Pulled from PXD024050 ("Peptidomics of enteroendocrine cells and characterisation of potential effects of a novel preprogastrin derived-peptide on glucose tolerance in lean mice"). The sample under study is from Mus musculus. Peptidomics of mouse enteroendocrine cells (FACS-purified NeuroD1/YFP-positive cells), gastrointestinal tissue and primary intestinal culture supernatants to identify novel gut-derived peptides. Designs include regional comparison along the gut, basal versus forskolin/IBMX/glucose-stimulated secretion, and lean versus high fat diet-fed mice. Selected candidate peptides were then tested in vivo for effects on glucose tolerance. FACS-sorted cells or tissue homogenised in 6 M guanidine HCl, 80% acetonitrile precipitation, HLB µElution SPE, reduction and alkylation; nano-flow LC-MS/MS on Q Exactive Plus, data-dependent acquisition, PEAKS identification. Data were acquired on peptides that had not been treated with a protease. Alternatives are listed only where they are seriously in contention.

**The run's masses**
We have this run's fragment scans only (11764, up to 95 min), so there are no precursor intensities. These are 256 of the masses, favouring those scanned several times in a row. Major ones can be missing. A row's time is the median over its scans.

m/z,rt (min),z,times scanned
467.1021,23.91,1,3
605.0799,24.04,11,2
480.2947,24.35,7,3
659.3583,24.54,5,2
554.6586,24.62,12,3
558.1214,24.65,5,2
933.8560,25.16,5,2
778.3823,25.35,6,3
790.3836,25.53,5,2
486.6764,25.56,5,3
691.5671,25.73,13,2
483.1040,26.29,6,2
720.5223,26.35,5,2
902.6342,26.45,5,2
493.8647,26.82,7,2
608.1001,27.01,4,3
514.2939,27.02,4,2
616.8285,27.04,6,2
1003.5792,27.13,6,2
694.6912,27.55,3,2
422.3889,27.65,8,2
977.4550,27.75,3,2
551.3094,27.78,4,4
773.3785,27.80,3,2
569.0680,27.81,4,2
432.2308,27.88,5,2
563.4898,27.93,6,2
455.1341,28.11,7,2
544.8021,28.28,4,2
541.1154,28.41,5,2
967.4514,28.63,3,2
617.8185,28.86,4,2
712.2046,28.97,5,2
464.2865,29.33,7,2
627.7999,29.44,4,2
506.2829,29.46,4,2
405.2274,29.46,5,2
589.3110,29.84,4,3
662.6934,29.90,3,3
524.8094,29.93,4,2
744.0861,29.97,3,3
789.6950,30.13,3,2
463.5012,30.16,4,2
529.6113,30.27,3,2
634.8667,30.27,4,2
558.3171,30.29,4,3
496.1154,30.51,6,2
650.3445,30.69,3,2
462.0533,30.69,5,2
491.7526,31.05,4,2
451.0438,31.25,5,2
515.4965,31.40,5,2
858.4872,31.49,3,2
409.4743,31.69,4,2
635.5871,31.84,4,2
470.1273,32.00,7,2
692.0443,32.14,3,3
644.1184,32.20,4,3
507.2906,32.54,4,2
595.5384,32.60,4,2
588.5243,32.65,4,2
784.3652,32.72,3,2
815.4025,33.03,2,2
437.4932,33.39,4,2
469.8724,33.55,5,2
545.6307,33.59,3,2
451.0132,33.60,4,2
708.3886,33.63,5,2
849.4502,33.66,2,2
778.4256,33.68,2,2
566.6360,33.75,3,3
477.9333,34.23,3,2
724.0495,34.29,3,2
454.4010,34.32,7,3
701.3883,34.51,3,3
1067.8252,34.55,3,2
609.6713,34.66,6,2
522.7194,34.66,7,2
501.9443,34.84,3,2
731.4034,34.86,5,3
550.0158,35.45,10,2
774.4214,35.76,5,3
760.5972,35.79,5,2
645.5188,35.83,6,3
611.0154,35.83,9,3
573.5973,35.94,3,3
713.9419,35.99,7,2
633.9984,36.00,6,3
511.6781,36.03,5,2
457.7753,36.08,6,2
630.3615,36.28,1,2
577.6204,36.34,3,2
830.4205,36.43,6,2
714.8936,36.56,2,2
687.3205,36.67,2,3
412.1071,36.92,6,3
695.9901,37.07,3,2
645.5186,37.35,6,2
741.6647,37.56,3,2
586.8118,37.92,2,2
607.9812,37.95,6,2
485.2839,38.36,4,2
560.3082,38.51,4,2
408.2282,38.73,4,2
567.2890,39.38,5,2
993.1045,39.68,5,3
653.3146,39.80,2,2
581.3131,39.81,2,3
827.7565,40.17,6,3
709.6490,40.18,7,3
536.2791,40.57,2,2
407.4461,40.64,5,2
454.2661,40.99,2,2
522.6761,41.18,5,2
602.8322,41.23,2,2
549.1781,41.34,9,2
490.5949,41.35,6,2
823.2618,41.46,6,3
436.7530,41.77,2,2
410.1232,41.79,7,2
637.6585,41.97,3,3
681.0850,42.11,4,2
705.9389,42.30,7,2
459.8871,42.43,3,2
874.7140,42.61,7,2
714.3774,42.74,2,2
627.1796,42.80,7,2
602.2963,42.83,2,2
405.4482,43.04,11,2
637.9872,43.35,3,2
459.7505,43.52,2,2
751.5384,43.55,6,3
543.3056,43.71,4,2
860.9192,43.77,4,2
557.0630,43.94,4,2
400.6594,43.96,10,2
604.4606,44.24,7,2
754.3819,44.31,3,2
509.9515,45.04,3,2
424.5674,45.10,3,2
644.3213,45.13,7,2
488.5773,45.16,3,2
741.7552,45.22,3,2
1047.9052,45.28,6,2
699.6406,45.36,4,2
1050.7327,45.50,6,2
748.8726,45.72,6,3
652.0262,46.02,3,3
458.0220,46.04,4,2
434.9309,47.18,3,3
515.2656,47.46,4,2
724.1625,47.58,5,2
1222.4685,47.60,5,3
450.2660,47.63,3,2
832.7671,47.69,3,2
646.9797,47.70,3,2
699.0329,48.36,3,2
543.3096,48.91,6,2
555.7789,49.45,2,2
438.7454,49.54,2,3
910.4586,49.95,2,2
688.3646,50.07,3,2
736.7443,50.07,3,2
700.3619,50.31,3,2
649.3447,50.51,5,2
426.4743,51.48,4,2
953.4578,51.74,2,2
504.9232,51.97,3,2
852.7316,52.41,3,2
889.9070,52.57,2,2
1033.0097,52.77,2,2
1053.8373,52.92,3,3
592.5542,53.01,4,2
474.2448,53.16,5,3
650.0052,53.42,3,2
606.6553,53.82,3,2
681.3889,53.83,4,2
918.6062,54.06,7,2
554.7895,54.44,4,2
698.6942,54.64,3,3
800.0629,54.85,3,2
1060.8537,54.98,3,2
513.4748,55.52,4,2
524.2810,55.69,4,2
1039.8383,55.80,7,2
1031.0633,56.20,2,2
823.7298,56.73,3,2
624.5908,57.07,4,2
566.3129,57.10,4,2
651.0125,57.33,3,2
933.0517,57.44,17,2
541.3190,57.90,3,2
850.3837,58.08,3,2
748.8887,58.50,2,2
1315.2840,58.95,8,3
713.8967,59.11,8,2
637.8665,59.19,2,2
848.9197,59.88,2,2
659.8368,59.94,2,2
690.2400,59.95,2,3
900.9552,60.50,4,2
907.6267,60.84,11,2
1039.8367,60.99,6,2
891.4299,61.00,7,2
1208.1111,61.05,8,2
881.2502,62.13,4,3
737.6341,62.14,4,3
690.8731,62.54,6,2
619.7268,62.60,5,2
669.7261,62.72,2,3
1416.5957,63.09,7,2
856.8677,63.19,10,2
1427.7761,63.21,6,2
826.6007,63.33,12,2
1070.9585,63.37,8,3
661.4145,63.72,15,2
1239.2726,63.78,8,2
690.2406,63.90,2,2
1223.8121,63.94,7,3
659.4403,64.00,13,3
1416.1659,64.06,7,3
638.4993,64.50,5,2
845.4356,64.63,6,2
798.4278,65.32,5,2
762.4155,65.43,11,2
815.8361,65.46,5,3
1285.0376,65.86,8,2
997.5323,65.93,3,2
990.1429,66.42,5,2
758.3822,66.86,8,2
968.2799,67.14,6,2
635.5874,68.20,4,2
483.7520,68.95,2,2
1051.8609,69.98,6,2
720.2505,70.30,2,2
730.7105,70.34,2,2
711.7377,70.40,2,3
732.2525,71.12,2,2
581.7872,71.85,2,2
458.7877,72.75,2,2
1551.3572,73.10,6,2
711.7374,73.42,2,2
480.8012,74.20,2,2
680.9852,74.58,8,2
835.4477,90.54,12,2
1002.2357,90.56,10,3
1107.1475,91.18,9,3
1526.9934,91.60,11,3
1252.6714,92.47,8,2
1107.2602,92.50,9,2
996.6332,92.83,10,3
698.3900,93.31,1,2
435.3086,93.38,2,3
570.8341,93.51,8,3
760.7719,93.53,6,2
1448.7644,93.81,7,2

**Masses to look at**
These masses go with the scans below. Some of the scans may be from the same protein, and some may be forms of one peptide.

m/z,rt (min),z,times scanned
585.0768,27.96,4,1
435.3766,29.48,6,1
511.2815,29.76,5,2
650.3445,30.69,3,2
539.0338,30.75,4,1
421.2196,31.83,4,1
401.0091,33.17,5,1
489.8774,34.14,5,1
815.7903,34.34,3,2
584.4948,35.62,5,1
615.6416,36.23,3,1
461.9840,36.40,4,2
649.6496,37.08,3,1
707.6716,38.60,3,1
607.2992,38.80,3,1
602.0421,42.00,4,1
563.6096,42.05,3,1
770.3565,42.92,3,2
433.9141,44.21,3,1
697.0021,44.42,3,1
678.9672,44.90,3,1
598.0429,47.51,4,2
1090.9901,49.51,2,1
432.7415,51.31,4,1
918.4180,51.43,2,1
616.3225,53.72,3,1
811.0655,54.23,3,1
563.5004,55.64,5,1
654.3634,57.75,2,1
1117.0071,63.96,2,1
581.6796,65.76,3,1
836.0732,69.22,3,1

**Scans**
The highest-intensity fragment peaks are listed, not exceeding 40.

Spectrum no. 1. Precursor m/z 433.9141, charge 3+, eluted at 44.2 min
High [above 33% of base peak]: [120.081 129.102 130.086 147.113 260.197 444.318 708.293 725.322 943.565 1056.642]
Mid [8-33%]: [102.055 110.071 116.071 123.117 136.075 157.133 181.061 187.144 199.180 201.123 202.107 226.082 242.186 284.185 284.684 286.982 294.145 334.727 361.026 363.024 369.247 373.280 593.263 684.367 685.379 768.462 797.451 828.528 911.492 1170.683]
Proposed sequence: ENLDRDIALLK, probability 99%
From: Prothrombin (F2, P00735, Bos taurus), a common contaminant
Matched peaks: 147.113 is y1; 260.197 is y2; 373.280 is y3; 187.144 is y3++; 444.318 is y4; 828.528 is y7; 943.565 is y8; 1056.642 is y9; 1170.683 is y10; 129.102 is y1-H2O; 130.086 is y1-NH3; 242.186 is y2-H2O; 226.082 is b2-H2O; 725.322 is b6-H2O; 102.055 is a1

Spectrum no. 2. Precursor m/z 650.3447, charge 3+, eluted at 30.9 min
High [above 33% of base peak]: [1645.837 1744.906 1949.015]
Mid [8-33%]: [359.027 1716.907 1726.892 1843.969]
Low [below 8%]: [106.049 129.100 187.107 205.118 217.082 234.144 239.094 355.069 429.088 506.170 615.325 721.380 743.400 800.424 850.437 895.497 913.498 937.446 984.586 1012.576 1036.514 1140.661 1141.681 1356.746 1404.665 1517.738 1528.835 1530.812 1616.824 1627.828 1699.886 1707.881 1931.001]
Proposed sequence: IETRDGKLVSESSDVVSK, probability 70% or KIETRDGKLVSESSDVVS, probability 20%
From: Keratin, type II cytoskeletal 8 (Krt8, P11679) (or a close relative), if the peptide is right
Matched peaks under the best match: 234.144 is y2; 937.446 is y9; 1036.514 is y10; 800.424 is b7; 1012.576 is b9; 1517.738 is b14; 129.100 is y1-H2O; 895.497 is b8-H2O; 984.586 is a9; 1949.015 is precursor

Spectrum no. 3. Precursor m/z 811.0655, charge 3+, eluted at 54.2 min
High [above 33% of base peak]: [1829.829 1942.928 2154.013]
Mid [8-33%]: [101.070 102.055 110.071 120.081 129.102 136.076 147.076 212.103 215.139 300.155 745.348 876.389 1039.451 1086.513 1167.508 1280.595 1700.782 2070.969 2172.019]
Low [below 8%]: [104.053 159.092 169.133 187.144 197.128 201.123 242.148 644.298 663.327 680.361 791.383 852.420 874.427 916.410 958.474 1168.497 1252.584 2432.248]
Proposed sequence: SRAEAETMYQIKYEELQTLAG, probability 99%
From: Keratin, type II cytoskeletal 8 (Krt8, P11679) (or a close relative)
Matched peaks: 147.076 is y2; 644.298 is b6; 745.348 is b7; 876.389 is b8; 1039.451 is b9; 1167.508 is b10; 1280.595 is b11; 1700.782 is b14; 1829.829 is b15; 1942.928 is b16; 2070.969 is b17; 2172.019 is b18; 1086.513 is b18++; 242.148 is y3-H2O; 2154.013 is b18-H2O; 187.144 is internal-TL-CO; 197.128 is internal-TL-H2O; 215.139 is internal-TL; 101.070 is Imm-Q; 102.055 is Imm-E; 104.053 is Imm-M; 136.076 is Imm-Y

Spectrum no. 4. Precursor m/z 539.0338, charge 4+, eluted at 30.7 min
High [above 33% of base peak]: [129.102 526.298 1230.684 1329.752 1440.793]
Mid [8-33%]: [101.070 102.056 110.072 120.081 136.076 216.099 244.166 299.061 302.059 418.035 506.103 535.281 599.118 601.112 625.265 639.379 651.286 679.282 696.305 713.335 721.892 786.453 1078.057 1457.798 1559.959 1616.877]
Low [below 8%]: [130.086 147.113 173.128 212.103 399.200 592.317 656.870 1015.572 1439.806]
Proposed sequence: SQHTGNAQVSQTKFLPNAPK, probability 99%
From: ATP-dependent RNA helicase DDX1 (Ddx1, Q91VR5)
Matched peaks: 147.113 is y1; 244.166 is y2; 526.298 is y5; 639.379 is y6; 786.453 is y7; 1230.684 is y11; 1329.752 is y12; 1457.798 is y13; 216.099 is b2; 625.265 is b6; 696.305 is b7; 129.102 is y1-H2O; 130.086 is y1-NH3; 656.870 is y12-NH3++; 1439.806 is y13-H2O; 1440.793 is y13-NH3; 679.282 is b7-NH3; 212.103 is internal-PN; 101.070 is Imm-Q; 110.072 is Imm-H; 120.081 is Imm-F

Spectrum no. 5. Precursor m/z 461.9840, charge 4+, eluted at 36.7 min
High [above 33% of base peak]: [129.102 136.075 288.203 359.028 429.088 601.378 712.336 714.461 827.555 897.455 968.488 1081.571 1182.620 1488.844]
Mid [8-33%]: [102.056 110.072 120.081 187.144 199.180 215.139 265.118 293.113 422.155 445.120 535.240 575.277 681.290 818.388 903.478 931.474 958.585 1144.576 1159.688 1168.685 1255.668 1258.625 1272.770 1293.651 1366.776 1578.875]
Proposed sequence: YEELQTLAGKHGDDLR, probability 99%
From: Keratin, type II cytoskeletal 8 (Krt8, P11679) (or a close relative)
Matched peaks: 288.203 is y2; 575.277 is y5; 712.336 is y6; 897.455 is y8; 968.488 is y9; 1081.571 is y10; 1182.620 is y11; 293.113 is b2; 422.155 is b3; 535.240 is b4; 1293.651 is y12-NH3; 265.118 is a2; 187.144 is internal-TL-CO; 215.139 is internal-TL; 102.056 is Imm-E; 110.072 is Imm-H; 136.075 is Imm-Y

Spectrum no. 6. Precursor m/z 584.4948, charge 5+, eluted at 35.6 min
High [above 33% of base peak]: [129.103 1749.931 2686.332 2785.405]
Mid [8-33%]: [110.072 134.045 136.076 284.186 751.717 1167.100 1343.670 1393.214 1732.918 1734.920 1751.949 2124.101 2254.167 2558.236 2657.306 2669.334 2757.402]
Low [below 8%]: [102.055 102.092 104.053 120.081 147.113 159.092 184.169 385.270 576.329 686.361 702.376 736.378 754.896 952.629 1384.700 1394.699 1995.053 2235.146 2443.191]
Proposed sequence: KNMYEEEINETRRKHETRLVEVD, probability 60% or anything else, probability 40%
From: Lamin-B1 (Lmnb1, P14733), if the peptide is right
Matched peaks: 134.045 is y1; 1995.053 is y16; 2124.101 is y17; 751.717 is y18+++; 2686.332 is b21; 1343.670 is b21++; 2785.405 is b22; 1393.214 is b22++; 1749.931 is y14-H2O; 2235.146 is y18-H2O; 2669.334 is b21-NH3; 1384.700 is b22-NH3++; 2757.402 is a22; 102.055 is Imm-E; 104.053 is Imm-M; 110.072 is Imm-H; 136.076 is Imm-Y

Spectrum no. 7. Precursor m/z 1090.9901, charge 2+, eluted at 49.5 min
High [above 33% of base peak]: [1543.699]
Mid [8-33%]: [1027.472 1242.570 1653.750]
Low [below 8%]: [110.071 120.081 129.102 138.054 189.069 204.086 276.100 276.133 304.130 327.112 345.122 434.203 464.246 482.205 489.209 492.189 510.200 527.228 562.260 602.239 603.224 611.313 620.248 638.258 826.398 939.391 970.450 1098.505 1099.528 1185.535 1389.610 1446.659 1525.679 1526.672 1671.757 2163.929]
Proposed sequence: GMSSFQPGFGSAGGSNTFSRTT, probability 99%
From: Keratin, type II cytoskeletal 8 (Krt8, P11679) (or a close relative)
Matched peaks: 464.246 is y4; 611.313 is y5; 826.398 is y7; 970.450 is y9; 1027.472 is y10; 1098.505 is y11; 1185.535 is y12; 1242.570 is y13; 1389.610 is y14; 1446.659 is y15; 1543.699 is y16; 1671.757 is y17; 189.069 is b2; 276.100 is b3; 510.200 is b5; 638.258 is b6; 939.391 is b9; 1525.679 is y16-H2O; 1526.672 is y16-NH3; 1653.750 is y17-H2O; 345.122 is b4-H2O; 492.189 is b5-H2O; 620.248 is b6-H2O; 482.205 is a5; 276.133 is internal-FQ; 120.081 is Imm-F

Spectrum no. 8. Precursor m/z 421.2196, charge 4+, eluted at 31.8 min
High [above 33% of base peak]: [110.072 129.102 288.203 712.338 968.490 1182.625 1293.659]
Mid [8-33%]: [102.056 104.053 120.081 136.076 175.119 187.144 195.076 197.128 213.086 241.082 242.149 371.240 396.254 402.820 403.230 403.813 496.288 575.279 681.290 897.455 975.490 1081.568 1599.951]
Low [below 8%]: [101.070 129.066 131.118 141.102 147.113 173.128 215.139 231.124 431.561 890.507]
Against scan 5, this peptide measures about 163.06 Da lighter. Shared peaks include that scan's y2, y5, y6, y8, y9, y10 and y11.
Proposed sequence: EELQTLAGKHGDDLR, probability 99%
From: Keratin, type II cytoskeletal 8 (Krt8, P11679) (or a close relative)
Matched peaks: 175.119 is y1; 288.203 is y2; 403.230 is y3; 575.279 is y5; 712.338 is y6; 897.455 is y8; 968.490 is y9; 1081.568 is y10; 1182.625 is y11; 1293.659 is y12-NH3; 241.082 is b2-H2O; 102.056 is a1; 129.066 is internal-AG; 187.144 is internal-TL-CO; 197.128 is internal-TL-H2O; 215.139 is internal-TL; 242.149 is internal-LQ; 101.070 is Imm-Q; 110.072 is Imm-H

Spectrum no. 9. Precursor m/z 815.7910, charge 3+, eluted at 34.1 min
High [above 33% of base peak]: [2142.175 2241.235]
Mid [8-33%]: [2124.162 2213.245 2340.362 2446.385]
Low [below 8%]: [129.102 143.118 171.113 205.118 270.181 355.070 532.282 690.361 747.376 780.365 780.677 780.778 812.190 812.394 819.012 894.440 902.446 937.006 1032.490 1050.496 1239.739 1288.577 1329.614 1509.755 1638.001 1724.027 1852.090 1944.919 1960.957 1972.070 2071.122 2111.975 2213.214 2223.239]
Proposed sequence: AVVVKKIETRDGKLVSESSDVVS, probability 90%
From: Keratin, type II cytoskeletal 8 (Krt8, P11679) (or a close relative)
Matched peaks: 205.118 is y2; 171.113 is b2; 270.181 is b3; 1239.739 is b11; 819.012 is b15++; 1724.027 is b16; 2142.175 is b20; 2241.235 is b21; 902.446 is y17-NH3++; 2124.162 is b20-H2O; 2223.239 is b21-H2O; 143.118 is a2; 2213.245 is a21

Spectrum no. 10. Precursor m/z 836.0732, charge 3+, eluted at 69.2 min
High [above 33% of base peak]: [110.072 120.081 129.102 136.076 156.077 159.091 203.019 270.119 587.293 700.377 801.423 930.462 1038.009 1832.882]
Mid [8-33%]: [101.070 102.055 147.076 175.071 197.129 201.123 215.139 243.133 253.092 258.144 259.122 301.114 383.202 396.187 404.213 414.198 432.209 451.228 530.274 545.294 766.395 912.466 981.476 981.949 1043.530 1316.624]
Proposed sequence: SSSGLLEWDSKSDALETLGFLNH, probability 99%
From: Heterogeneous nuclear ribonucleoprotein L (Hnrnpl, Q8R081)
Matched peaks: 156.077 is y1; 270.119 is y2; 383.202 is y3; 530.274 is y4; 587.293 is y5; 700.377 is y6; 801.423 is y7; 930.462 is y8; 766.395 is y14++; 1832.882 is y16; 981.476 is y17++; 1038.009 is y18++; 175.071 is b2; 432.209 is b5; 545.294 is b6; 253.092 is y2-NH3; 912.466 is y8-H2O; 301.114 is b4-H2O; 414.198 is b5-H2O; 147.076 is a2; 404.213 is a5; 197.129 is internal-TL-H2O; 215.139 is internal-TL; 243.133 is internal-LE; 258.144 is internal-SGL; 102.055 is Imm-E; 110.072 is Imm-H; 120.081 is Imm-F; 159.091 is Imm-W

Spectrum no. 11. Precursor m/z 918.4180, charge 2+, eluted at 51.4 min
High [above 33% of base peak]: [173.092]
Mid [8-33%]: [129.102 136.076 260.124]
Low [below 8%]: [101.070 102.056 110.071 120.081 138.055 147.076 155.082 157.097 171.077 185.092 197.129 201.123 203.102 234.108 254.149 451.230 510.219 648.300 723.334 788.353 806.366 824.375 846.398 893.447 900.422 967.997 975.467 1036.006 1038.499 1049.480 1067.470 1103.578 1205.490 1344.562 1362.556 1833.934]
Proposed sequence: TTSGYSGGLSSSYGGLTSPG, probability 90%
From: Keratin, type II cytoskeletal 8 (Krt8, P11679) (or a close relative)
Matched peaks: 173.092 is y2; 260.124 is y3; 203.102 is b2; 510.219 is b5; 824.375 is b9; 155.082 is y2-H2O; 185.092 is b2-H2O; 806.366 is b9-H2O; 1067.470 is b12-H2O; 1344.562 is b15-H2O; 201.123 is internal-LS; 136.076 is Imm-Y

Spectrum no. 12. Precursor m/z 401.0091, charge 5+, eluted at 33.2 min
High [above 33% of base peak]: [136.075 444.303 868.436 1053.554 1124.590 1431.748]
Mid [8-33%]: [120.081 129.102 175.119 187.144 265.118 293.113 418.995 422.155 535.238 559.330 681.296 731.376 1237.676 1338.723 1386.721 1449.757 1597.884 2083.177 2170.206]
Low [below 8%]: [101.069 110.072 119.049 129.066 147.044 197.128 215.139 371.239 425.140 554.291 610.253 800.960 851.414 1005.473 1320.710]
Compared with scan 5, this peptide measures about 156.10 Da heavier. Recurring here: that scan's b2, b3 and b4. Moved by the same mass: scan 5's y2 to 444.303 (y3 here), y5 to 731.376 (y6 here), y6 to 868.436 (y7 here), y8 to 1053.554 (y9 here), y9 to 1124.590 (y10 here).
Proposed sequence: YEELQTLAGKHGDDLRR, probability 99%
From: Keratin, type II cytoskeletal 8 (Krt8, P11679) (or a close relative)
Matched peaks: 175.119 is y1; 444.303 is y3; 559.330 is y4; 731.376 is y6; 868.436 is y7; 1053.554 is y9; 1124.590 is y10; 1237.676 is y11; 1338.723 is y12; 293.113 is b2; 422.155 is b3; 535.238 is b4; 851.414 is y7-NH3; 554.291 is y10-NH3++; 1320.710 is y12-H2O; 1449.757 is y13-NH3; 265.118 is a2; 129.066 is internal-AG; 187.144 is internal-TL-CO; 197.128 is internal-TL-H2O; 215.139 is internal-TL; 425.140 is internal-HGDD; 101.069 is Imm-Q; 110.072 is Imm-H; 136.075 is Imm-Y

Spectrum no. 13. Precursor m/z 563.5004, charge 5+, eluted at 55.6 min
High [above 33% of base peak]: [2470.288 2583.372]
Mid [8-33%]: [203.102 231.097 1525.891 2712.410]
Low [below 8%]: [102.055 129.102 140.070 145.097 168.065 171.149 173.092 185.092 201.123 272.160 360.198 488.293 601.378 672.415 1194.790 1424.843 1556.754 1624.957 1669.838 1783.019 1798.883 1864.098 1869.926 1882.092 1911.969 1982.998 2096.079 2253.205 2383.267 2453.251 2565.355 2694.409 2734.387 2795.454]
Proposed sequence: TEISEMNRNINRLQAEIEALKGQR, probability 90%
From: Keratin, type II cytoskeletal 8 (Krt8, P11679) (or a close relative)
Matched peaks: 360.198 is y3; 488.293 is y4; 601.378 is y5; 672.415 is y6; 2383.267 is y20; 2470.288 is y21; 2583.372 is y22; 2712.410 is y23; 231.097 is b2; 2453.251 is y21-NH3; 2565.355 is y22-H2O; 2694.409 is y23-H2O; 203.102 is a2; 201.123 is internal-IS; 102.055 is Imm-E

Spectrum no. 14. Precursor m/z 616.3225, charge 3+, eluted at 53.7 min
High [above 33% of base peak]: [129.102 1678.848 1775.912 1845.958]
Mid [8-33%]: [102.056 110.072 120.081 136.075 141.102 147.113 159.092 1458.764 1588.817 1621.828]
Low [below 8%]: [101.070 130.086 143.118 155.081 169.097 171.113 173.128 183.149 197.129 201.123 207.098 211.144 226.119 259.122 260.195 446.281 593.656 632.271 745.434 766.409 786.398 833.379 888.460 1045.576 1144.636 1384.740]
Proposed sequence: APGYNAEVGDKWIWLK, probability 99%
From: NADH dehydrogenase [ubiquinone] 1 alpha subcomplex subunit 10, mitochondrial (Ndufa10, Q99LC3)
Matched peaks: 147.113 is y1; 260.195 is y2; 446.281 is y3; 745.434 is y5; 1045.576 is y8; 1144.636 is y9; 1458.764 is y12; 1621.828 is y13; 1678.848 is y14; 1775.912 is y15; 888.460 is y15++; 169.097 is b2; 226.119 is b3; 129.102 is y1-H2O; 130.086 is y1-NH3; 141.102 is a2; 155.081 is internal-PG; 102.056 is Imm-E; 136.075 is Imm-Y; 159.092 is Imm-W

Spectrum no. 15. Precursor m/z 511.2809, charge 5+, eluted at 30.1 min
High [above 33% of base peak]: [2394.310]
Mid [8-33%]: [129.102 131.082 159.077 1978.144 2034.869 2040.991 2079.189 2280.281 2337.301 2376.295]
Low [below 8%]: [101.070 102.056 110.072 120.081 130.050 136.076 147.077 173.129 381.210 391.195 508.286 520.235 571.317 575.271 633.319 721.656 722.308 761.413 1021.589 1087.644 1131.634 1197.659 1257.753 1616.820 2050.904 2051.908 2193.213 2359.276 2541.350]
Proposed sequence: SAGGSNTFSRTTKAVVVKKIETRD, probability 99%
From: Keratin, type II cytoskeletal 8 (Krt8, P11679) (or a close relative)
Matched peaks: 391.195 is y3; 520.235 is y4; 633.319 is y5; 761.413 is y6; 381.210 is y6++; 1087.644 is y9; 1257.753 is y11; 1978.144 is y17; 2079.189 is y18; 2193.213 is y19; 2280.281 is y20; 2337.301 is y21; 2394.310 is y22; 1197.659 is y22++; 159.077 is b2; 722.308 is b8; 1131.634 is y20-H2O++; 2376.295 is y22-H2O; 575.271 is b12-H2O++; 131.082 is a2; 102.056 is Imm-E; 120.081 is Imm-F

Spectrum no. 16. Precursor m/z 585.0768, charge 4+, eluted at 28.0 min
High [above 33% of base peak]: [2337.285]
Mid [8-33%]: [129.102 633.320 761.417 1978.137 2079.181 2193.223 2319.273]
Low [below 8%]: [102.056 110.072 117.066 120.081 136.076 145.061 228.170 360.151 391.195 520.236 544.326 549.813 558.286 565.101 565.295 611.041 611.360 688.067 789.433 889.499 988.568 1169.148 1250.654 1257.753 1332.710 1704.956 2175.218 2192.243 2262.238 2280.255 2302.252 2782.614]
Compared with scan 15, this peptide measures about 215.09 Da lighter. Shared peaks include that scan's y4, y5, y6, y11, y17, y18, y19 and y20.
Proposed sequence: GSNTFSRTTKAVVVKKIETRD, probability 99%
From: Keratin, type II cytoskeletal 8 (Krt8, P11679) (or a close relative)
Matched peaks: 391.195 is y3; 520.236 is y4; 633.320 is y5; 761.417 is y6; 889.499 is y7; 988.568 is y8; 544.326 is y9++; 1257.753 is y11; 611.041 is y16+++; 1978.137 is y17; 2079.181 is y18; 2193.223 is y19; 2280.255 is y20; 145.061 is b2; 360.151 is b4; 1250.654 is b12; 1704.956 is b16; 2175.218 is y19-H2O; 2262.238 is y20-H2O; 1332.710 is b13-NH3; 117.066 is a2; 1169.148 is precursor++; 2337.285 is precursor; 228.170 is internal-VK; 102.056 is Imm-E; 120.081 is Imm-F

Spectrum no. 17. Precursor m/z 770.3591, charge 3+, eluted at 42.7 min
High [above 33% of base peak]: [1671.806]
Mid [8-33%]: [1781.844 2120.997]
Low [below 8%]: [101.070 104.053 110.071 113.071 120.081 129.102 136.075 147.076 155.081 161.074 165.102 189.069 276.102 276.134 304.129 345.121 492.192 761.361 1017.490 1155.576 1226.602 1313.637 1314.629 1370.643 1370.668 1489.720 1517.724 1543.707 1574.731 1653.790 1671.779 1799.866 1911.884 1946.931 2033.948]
Compared with scan 7, the neutral mass is about 128.09 Da heavier. The peaks in common include scan 7's b2 and b3. Shifted by that mass: that scan's y10 to 1155.576 (y11 here), y11 to 1226.602 (y12 here), y12 to 1313.637 (y13 here), y13 to 1370.668 (y14 here), y14 to 1517.724 (y15 here).
Proposed sequence: GMSSFQPGFGSAGGSNTFSRTTK, probability 99%
From: Keratin, type II cytoskeletal 8 (Krt8, P11679) (or a close relative)
Matched peaks: 1155.576 is y11; 1226.602 is y12; 1313.637 is y13; 1370.668 is y14; 1517.724 is y15; 1574.731 is y16; 1671.806 is y17; 1799.866 is y18; 1946.931 is y19; 2033.948 is y20; 1017.490 is y20++; 2120.997 is y21; 189.069 is b2; 276.102 is b3; 129.102 is y1-H2O; 1653.790 is y17-H2O; 1781.844 is y18-H2O; 345.121 is b4-H2O; 492.192 is b5-H2O; 161.074 is a2; 155.081 is internal-PG; 276.134 is internal-FQ; 101.070 is Imm-Q; 104.053 is Imm-M; 120.081 is Imm-F; 1314.629 is y13 isotope

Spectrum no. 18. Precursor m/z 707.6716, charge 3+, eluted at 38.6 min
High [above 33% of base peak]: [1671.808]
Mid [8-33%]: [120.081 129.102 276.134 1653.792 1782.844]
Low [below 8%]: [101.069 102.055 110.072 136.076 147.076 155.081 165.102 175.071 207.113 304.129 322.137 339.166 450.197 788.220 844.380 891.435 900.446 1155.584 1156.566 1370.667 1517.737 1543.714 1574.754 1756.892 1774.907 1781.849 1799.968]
Relative to scan 17, this peptide measures about 188.06 Da lighter. Shared peaks include that scan's y11, y14, y15, y16 and y17.
Proposed sequence: SSFQPGFGSAGGSNTFSRTTK, probability 90%
From: Keratin, type II cytoskeletal 8 (Krt8, P11679) (or a close relative)
Matched peaks: 1155.584 is y11; 1370.667 is y14; 1517.737 is y15; 1574.754 is y16; 1671.808 is y17; 900.446 is y18++; 175.071 is b2; 322.137 is b3; 450.197 is b4; 129.102 is y1-H2O; 1653.792 is y17-H2O; 1781.849 is y18-H2O; 1782.844 is y18-NH3; 891.435 is y18-H2O++; 304.129 is b3-H2O; 147.076 is a2; 155.081 is internal-PG; 276.134 is internal-FQ; 101.069 is Imm-Q; 120.081 is Imm-F

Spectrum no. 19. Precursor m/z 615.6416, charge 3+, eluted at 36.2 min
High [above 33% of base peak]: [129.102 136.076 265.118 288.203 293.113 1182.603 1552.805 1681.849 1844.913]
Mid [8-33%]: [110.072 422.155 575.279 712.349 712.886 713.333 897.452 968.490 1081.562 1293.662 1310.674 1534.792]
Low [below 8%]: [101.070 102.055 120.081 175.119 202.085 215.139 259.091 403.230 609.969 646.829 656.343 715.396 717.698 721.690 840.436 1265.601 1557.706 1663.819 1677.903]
The same neutral mass as scan 5, at another charge and at about the same time. Shared peaks include that scan's b2, b3, y2, y5, y8 and y9.
Proposed sequence: YEELQTLAGKHGDDLR, probability 99%
From: Keratin, type II cytoskeletal 8 (Krt8, P11679) (or a close relative)
Matched peaks: 175.119 is y1; 288.203 is y2; 403.230 is y3; 575.279 is y5; 840.436 is y7; 897.452 is y8; 968.490 is y9; 1310.674 is y12; 1552.805 is y14; 1681.849 is y15; 293.113 is b2; 422.155 is b3; 1557.706 is b14; 1293.662 is y12-NH3; 1534.792 is y14-H2O; 713.333 is b13-NH3++; 265.118 is a2; 609.969 is precursor-NH3+++; 1844.913 is precursor; 215.139 is internal-TL; 259.091 is internal-EE; 101.070 is Imm-Q; 102.055 is Imm-E; 110.072 is Imm-H; 136.076 is Imm-Y

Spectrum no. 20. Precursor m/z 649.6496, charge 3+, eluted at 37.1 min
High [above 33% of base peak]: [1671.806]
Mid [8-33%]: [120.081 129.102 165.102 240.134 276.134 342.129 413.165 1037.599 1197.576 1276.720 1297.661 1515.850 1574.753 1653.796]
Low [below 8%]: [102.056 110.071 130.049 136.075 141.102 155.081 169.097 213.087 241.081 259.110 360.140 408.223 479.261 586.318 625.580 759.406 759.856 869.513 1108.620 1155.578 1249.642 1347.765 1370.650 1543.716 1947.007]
Relative to scan 18, the neutral mass is about 174.07 Da lighter. Recurring here: scan 18's y11, y16 and y17. Shifted by that mass: that scan's b4 to 276.134 (b2 here).
Proposed sequence: FQPGFGSAGGSNTFSRTTK, probability 60% or anything else, probability 40%
From: Keratin, type II cytoskeletal 8 (Krt8, P11679) (or a close relative), if the peptide is right
Matched peaks: 1155.578 is y11; 1574.753 is y16; 1671.806 is y17; 276.134 is b2; 129.102 is y1-H2O; 1653.796 is y17-H2O; 259.110 is b2-NH3; 155.081 is internal-PG; 120.081 is Imm-F

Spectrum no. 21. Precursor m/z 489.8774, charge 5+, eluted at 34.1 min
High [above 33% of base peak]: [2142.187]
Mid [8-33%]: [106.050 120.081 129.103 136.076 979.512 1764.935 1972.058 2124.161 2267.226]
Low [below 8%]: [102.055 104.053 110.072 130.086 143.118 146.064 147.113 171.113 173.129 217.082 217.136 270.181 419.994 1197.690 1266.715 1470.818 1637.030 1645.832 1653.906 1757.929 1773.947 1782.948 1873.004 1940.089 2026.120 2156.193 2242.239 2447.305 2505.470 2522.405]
The same neutral mass as scan 9, at another charge and at about the same time. Recurring here: that scan's b2, b3 and b20.
Proposed sequence: AVVVKKIETRDGKLVSESSDVVS, probability 90%
From: Keratin, type II cytoskeletal 8 (Krt8, P11679) (or a close relative)
Matched peaks: 106.050 is y1; 171.113 is b2; 270.181 is b3; 1637.030 is b15; 2142.187 is b20; 2124.161 is b20-H2O; 143.118 is a2; 217.082 is internal-SE; 102.055 is Imm-E

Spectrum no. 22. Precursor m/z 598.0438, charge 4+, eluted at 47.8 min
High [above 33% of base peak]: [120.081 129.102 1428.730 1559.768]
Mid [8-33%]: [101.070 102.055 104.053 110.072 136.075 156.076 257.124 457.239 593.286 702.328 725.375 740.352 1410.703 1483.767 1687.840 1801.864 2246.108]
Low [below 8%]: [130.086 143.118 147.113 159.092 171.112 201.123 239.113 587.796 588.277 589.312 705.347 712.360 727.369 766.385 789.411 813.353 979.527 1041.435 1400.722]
Proposed sequence: KLLEGEESRLESGMQNMSIHT, probability 90%
From: Keratin, type II cytoskeletal 8 (Krt8, P11679) (or a close relative)
Matched peaks: 257.124 is y2; 457.239 is y4; 588.277 is y5; 702.328 is y6; 1428.730 is b13; 1559.768 is b14; 1687.840 is b15; 1801.864 is b16; 102.055 is y1-H2O; 239.113 is y2-H2O; 813.353 is y7-NH3; 1410.703 is b13-H2O; 201.123 is internal-SI; 101.070 is Imm-Q; 104.053 is Imm-M; 110.072 is Imm-H

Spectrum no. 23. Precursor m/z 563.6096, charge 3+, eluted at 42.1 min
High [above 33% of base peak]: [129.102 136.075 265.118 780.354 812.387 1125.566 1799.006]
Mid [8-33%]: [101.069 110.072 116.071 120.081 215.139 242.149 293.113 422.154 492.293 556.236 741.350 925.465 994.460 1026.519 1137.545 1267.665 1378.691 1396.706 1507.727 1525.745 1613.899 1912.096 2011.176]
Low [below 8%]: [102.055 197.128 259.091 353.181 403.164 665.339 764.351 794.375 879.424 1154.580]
Compared with scan 19, this peptide measures about 156.10 Da lighter. Shared peaks include that scan's b2 and b3. Moved by the same mass: that scan's y8 to 741.350 (y7 here), y9 to 812.387 (y8 here), y12 to 1154.580 (y11 here), y14 to 1396.706 (y13 here), y15 to 1525.745 (y14 here).
Proposed sequence: YEELQTLAGKHGDDL, probability 99%
From: Keratin, type II cytoskeletal 8 (Krt8, P11679) (or a close relative)
Matched peaks: 556.236 is y5; 741.350 is y7; 812.387 is y8; 925.465 is y9; 1026.519 is y10; 1154.580 is y11; 1267.665 is y12; 1396.706 is y13; 1525.745 is y14; 293.113 is b2; 422.154 is b3; 764.351 is b6; 794.375 is y8-H2O; 1137.545 is y11-NH3; 1378.691 is y13-H2O; 1507.727 is y14-H2O; 265.118 is a2; 197.128 is internal-TL-H2O; 215.139 is internal-TL; 242.149 is internal-LQ; 259.091 is internal-EE; 102.055 is Imm-E; 110.072 is Imm-H; 136.075 is Imm-Y

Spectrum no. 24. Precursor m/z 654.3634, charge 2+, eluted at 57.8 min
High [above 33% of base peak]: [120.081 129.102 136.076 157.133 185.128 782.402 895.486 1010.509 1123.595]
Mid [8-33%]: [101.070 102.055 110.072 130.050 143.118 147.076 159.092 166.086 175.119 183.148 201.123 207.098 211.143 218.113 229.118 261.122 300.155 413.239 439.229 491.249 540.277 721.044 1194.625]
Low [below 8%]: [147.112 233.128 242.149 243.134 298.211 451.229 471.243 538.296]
Proposed sequence: LALDIEITTYR, probability 99%
From: Keratin, type II cytoskeletal 8 (Krt8, P11679) (or a close relative)
Matched peaks: 175.119 is y1; 439.229 is y3; 540.277 is y4; 782.402 is y6; 895.486 is y7; 1010.509 is y8; 1123.595 is y9; 1194.625 is y10; 185.128 is b2; 298.211 is b3; 413.239 is b4; 157.133 is a2; 201.123 is internal-LD-CO; 229.118 is internal-LD; 243.134 is internal-IE; 300.155 is internal-ALD; 471.243 is internal-LDIE; 102.055 is Imm-E; 136.076 is Imm-Y

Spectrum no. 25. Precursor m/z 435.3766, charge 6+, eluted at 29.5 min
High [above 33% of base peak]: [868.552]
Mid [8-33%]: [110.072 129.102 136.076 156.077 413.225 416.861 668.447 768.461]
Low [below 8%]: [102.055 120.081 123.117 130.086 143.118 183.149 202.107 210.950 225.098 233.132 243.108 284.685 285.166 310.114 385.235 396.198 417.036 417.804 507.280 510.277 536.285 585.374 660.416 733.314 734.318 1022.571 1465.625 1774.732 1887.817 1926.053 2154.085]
Proposed sequence: QRQPPLLGDHPAEYGGPHGGYHSH, probability 90%
From: Heterogeneous nuclear ribonucleoprotein L (Hnrnpl, Q8R081)
Matched peaks: 156.077 is y1; 243.108 is y2; 1465.625 is y14; 733.314 is y14++; 1774.732 is y17; 1887.817 is y18; 285.166 is b2; 413.225 is b3; 510.277 is b4; 225.098 is y2-H2O; 396.198 is b3-NH3; 310.114 is internal-GDH; 102.055 is Imm-E; 110.072 is Imm-H; 136.076 is Imm-Y

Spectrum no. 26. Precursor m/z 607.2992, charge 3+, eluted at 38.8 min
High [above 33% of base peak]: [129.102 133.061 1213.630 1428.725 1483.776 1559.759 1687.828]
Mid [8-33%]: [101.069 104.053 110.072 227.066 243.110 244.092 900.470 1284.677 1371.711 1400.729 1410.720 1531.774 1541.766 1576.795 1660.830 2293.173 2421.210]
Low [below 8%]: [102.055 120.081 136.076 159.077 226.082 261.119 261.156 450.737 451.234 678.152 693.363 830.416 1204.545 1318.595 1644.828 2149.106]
Against scan 22, this peptide measures about 569.27 Da lighter. Recurring here: scan 22's b13, b14 and b15. Moved by the same mass: that scan's y6 to 133.061 (y1 here).
Proposed sequence: KLLEGEESRLESGMQN, probability 90%
From: Keratin, type II cytoskeletal 8 (Krt8, P11679) (or a close relative)
Matched peaks: 133.061 is y1; 261.119 is y2; 1284.677 is b11; 1371.711 is b12; 1428.725 is b13; 1559.759 is b14; 1687.828 is b15; 243.110 is y2-H2O; 244.092 is y2-NH3; 1410.720 is b13-H2O; 1541.766 is b14-H2O; 1400.729 is a13; 1531.774 is a14; 102.055 is Imm-E; 104.053 is Imm-M

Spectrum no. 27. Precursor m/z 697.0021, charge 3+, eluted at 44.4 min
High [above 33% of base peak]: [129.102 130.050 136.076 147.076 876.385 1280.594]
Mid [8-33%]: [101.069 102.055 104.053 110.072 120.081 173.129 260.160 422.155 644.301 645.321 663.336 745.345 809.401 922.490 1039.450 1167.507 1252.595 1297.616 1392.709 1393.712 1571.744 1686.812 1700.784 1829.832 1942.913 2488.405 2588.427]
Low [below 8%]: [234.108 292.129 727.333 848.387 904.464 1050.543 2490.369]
Compared with scan 3, the neutral mass is about 342.19 Da lighter. The peaks in common include scan 3's b7, b8, b9, b10, b11, b14, b15 and b16.
Proposed sequence: SRAEAETMYQIKYEELQ, probability 99%
From: Keratin, type II cytoskeletal 8 (Krt8, P11679) (or a close relative)
Matched peaks: 147.076 is y1; 260.160 is y2; 809.401 is y6; 922.490 is y7; 1050.543 is y8; 644.301 is b6; 745.345 is b7; 876.385 is b8; 1039.450 is b9; 1167.507 is b10; 1280.594 is b11; 1571.744 is b13; 1700.784 is b14; 1829.832 is b15; 1942.913 is b16; 130.050 is y1-NH3; 727.333 is b7-H2O; 848.387 is a8; 1252.595 is a11; 292.129 is internal-YQ; 422.155 is internal-YEE; 102.055 is Imm-E; 104.053 is Imm-M; 136.076 is Imm-Y

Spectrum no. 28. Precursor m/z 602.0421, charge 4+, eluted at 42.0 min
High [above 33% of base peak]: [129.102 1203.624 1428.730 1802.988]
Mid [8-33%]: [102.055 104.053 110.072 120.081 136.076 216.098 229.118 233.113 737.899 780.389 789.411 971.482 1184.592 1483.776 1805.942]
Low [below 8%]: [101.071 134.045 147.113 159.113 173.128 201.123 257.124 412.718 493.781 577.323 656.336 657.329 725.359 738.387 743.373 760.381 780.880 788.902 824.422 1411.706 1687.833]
Relative to scan 22, this peptide measures about 15.99 Da heavier. The peaks in common include scan 22's b13, b15 and y2.
Proposed sequence: KLLEGEESRLESGMQNM[+15.9949]SIHT, probability 55% or anything else, probability 45%
From: Keratin, type II cytoskeletal 8 (Krt8, P11679) (or a close relative), if the peptide is right
Matched peaks: 257.124 is y2; 1428.730 is b13; 780.389 is b14++; 1687.833 is b15; 102.055 is y1-H2O; 1411.706 is b13-NH3; 101.071 is Imm-Q; 104.053 is Imm-M; 110.072 is Imm-H

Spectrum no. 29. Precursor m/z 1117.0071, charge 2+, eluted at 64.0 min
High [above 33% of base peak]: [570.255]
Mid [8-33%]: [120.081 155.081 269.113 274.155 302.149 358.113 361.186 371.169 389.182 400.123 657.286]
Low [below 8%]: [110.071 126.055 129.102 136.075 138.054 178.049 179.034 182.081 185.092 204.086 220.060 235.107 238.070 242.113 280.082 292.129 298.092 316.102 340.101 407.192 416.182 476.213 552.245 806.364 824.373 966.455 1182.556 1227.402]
Proposed sequence: TTSGYSGGLSSSYGGLTSPGFSY, probability 90%
From: Keratin, type II cytoskeletal 8 (Krt8, P11679) (or a close relative)
Matched peaks: 182.081 is y1; 269.113 is y2; 416.182 is y3; 570.255 is y5; 657.286 is y6; 824.373 is b9; 552.245 is y5-H2O; 185.092 is b2-H2O; 806.364 is b9-H2O; 155.081 is internal-PG; 235.107 is internal-FS; 242.113 is internal-SPG; 292.129 is internal-GFS; 302.149 is internal-PGF; 389.182 is internal-SPGF; 120.081 is Imm-F; 136.075 is Imm-Y

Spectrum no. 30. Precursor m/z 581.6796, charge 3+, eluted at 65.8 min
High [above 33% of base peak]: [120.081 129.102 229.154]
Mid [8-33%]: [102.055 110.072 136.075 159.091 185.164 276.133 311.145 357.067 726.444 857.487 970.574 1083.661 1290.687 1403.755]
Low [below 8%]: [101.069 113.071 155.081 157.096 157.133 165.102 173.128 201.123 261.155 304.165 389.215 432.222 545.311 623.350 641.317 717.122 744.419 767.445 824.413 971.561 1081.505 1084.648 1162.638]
Proposed sequence: unassigned

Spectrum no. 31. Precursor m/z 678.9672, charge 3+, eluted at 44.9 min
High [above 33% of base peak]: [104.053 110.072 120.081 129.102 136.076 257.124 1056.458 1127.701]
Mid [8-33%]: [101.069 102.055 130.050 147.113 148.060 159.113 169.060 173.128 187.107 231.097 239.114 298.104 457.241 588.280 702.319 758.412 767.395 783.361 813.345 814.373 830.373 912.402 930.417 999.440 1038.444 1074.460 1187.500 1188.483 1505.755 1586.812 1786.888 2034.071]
Against scan 22, the neutral mass is about 354.27 Da lighter. The peaks in common include that scan's y2, y4, y5 and y6. Moved by the same mass: scan 22's b13 to 1074.460 (b10 here).
Proposed sequence: EGEESRLESGMQNMSIHT, probability 90%
From: Keratin, type II cytoskeletal 8 (Krt8, P11679) (or a close relative)
Matched peaks: 257.124 is y2; 457.241 is y4; 588.280 is y5; 702.319 is y6; 830.373 is y7; 930.417 is b8; 1074.460 is b10; 239.114 is y2-H2O; 813.345 is y7-NH3; 169.060 is b2-H2O; 298.104 is b3-H2O; 783.361 is b7-H2O; 912.402 is b8-H2O; 999.440 is b9-H2O; 1056.458 is b10-H2O; 1187.500 is b11-H2O; 1188.483 is b11-NH3; 102.055 is a1; 104.053 is Imm-M; 110.072 is Imm-H

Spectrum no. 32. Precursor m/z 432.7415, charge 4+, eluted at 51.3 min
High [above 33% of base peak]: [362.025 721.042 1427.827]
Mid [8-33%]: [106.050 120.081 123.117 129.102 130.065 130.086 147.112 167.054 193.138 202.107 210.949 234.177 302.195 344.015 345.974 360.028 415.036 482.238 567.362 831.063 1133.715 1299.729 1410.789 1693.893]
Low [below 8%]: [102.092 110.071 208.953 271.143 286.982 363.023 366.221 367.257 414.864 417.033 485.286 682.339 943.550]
Proposed sequence: NWKENLDRDIALLK, probability 90%
From: Prothrombin (F2, P00735, Bos taurus), a common contaminant
Matched peaks: 147.112 is y1; 943.550 is y8; 1299.729 is y11; 1427.827 is y12; 129.102 is y1-H2O; 130.086 is y1-NH3; 1410.789 is y12-NH3

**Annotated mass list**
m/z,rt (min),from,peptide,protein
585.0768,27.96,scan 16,GSNTFSRTTKAVVVKKIETRD,Krt8 (or a close relative)
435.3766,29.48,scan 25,QRQPPLLGDHPAEYGGPHGGYHSH,Hnrnpl
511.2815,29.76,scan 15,SAGGSNTFSRTTKAVVVKKIETRD,Krt8 (or a close relative)
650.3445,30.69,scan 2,IETRDGKLVSESSDVVSK (uncertain),"Krt8 (or a close relative), if the peptide is right"
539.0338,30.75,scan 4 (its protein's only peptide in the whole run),SQHTGNAQVSQTKFLPNAPK,Ddx1 (rests on one peptide)
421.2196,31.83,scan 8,EELQTLAGKHGDDLR,Krt8 (or a close relative)
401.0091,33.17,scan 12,YEELQTLAGKHGDDLRR,Krt8 (or a close relative)
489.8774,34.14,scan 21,AVVVKKIETRDGKLVSESSDVVS,Krt8 (or a close relative)
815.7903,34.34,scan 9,AVVVKKIETRDGKLVSESSDVVS,Krt8 (or a close relative)
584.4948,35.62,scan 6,KNMYEEEINETRRKHETRLVEVD (uncertain),"Lmnb1, if the peptide is right"
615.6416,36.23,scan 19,YEELQTLAGKHGDDLR,Krt8 (or a close relative)
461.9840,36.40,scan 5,YEELQTLAGKHGDDLR,Krt8 (or a close relative)
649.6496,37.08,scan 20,FQPGFGSAGGSNTFSRTTK (uncertain),"Krt8 (or a close relative), if the peptide is right"
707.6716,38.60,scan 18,SSFQPGFGSAGGSNTFSRTTK,Krt8 (or a close relative)
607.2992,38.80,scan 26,KLLEGEESRLESGMQN,Krt8 (or a close relative)
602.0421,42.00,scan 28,KLLEGEESRLESGMQNM[+15.9949]SIHT (uncertain),"Krt8 (or a close relative), if the peptide is right"
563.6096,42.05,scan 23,YEELQTLAGKHGDDL,Krt8 (or a close relative)
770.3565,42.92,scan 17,GMSSFQPGFGSAGGSNTFSRTTK,Krt8 (or a close relative)
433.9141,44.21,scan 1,ENLDRDIALLK,"F2 of Bos taurus, a contaminant"
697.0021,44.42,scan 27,SRAEAETMYQIKYEELQ,Krt8 (or a close relative)
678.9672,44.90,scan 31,EGEESRLESGMQNMSIHT,Krt8 (or a close relative)
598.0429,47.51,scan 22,KLLEGEESRLESGMQNMSIHT,Krt8 (or a close relative)
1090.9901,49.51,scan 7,GMSSFQPGFGSAGGSNTFSRTT,Krt8 (or a close relative)
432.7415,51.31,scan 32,NWKENLDRDIALLK,"F2 of Bos taurus, a contaminant"
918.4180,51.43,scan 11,TTSGYSGGLSSSYGGLTSPG,Krt8 (or a close relative)
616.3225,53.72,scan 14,APGYNAEVGDKWIWLK,Ndufa10
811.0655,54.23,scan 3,SRAEAETMYQIKYEELQTLAG,Krt8 (or a close relative)
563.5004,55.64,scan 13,TEISEMNRNINRLQAEIEALKGQR,Krt8 (or a close relative)
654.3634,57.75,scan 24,LALDIEITTYR,Krt8 (or a close relative)
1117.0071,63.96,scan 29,TTSGYSGGLSSSYGGLTSPGFSY,Krt8 (or a close relative)
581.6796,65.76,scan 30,unassigned,-
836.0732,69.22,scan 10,SSSGLLEWDSKSDALETLGFLNH,Hnrnpl

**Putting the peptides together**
- Scans 1 and 32: 2 peptides of Prothrombin (F2, P00735, Bos taurus), a common contaminant. These scans cover residues 457-470 of its 625 residues.
- Scans 3, 5, 7, 8, 9, 11, 12, 13, 15, 16, 17, 18, 19, 21, 22, 23, 24, 26, 27, 29 and 31: 19 peptides of Keratin, type II cytoskeletal 8 (Krt8, P11679). These scans cover residues 280-308, 311-334, 388-419 and 421-489 of its 490 residues. Scans 2, 20 and 28 may belong here too.
- Scans 10 and 25: 2 peptides of Heterogeneous nuclear ribonucleoprotein L (Hnrnpl, Q8R081). These scans cover residues 301-324 and 539-561 of its 586 residues.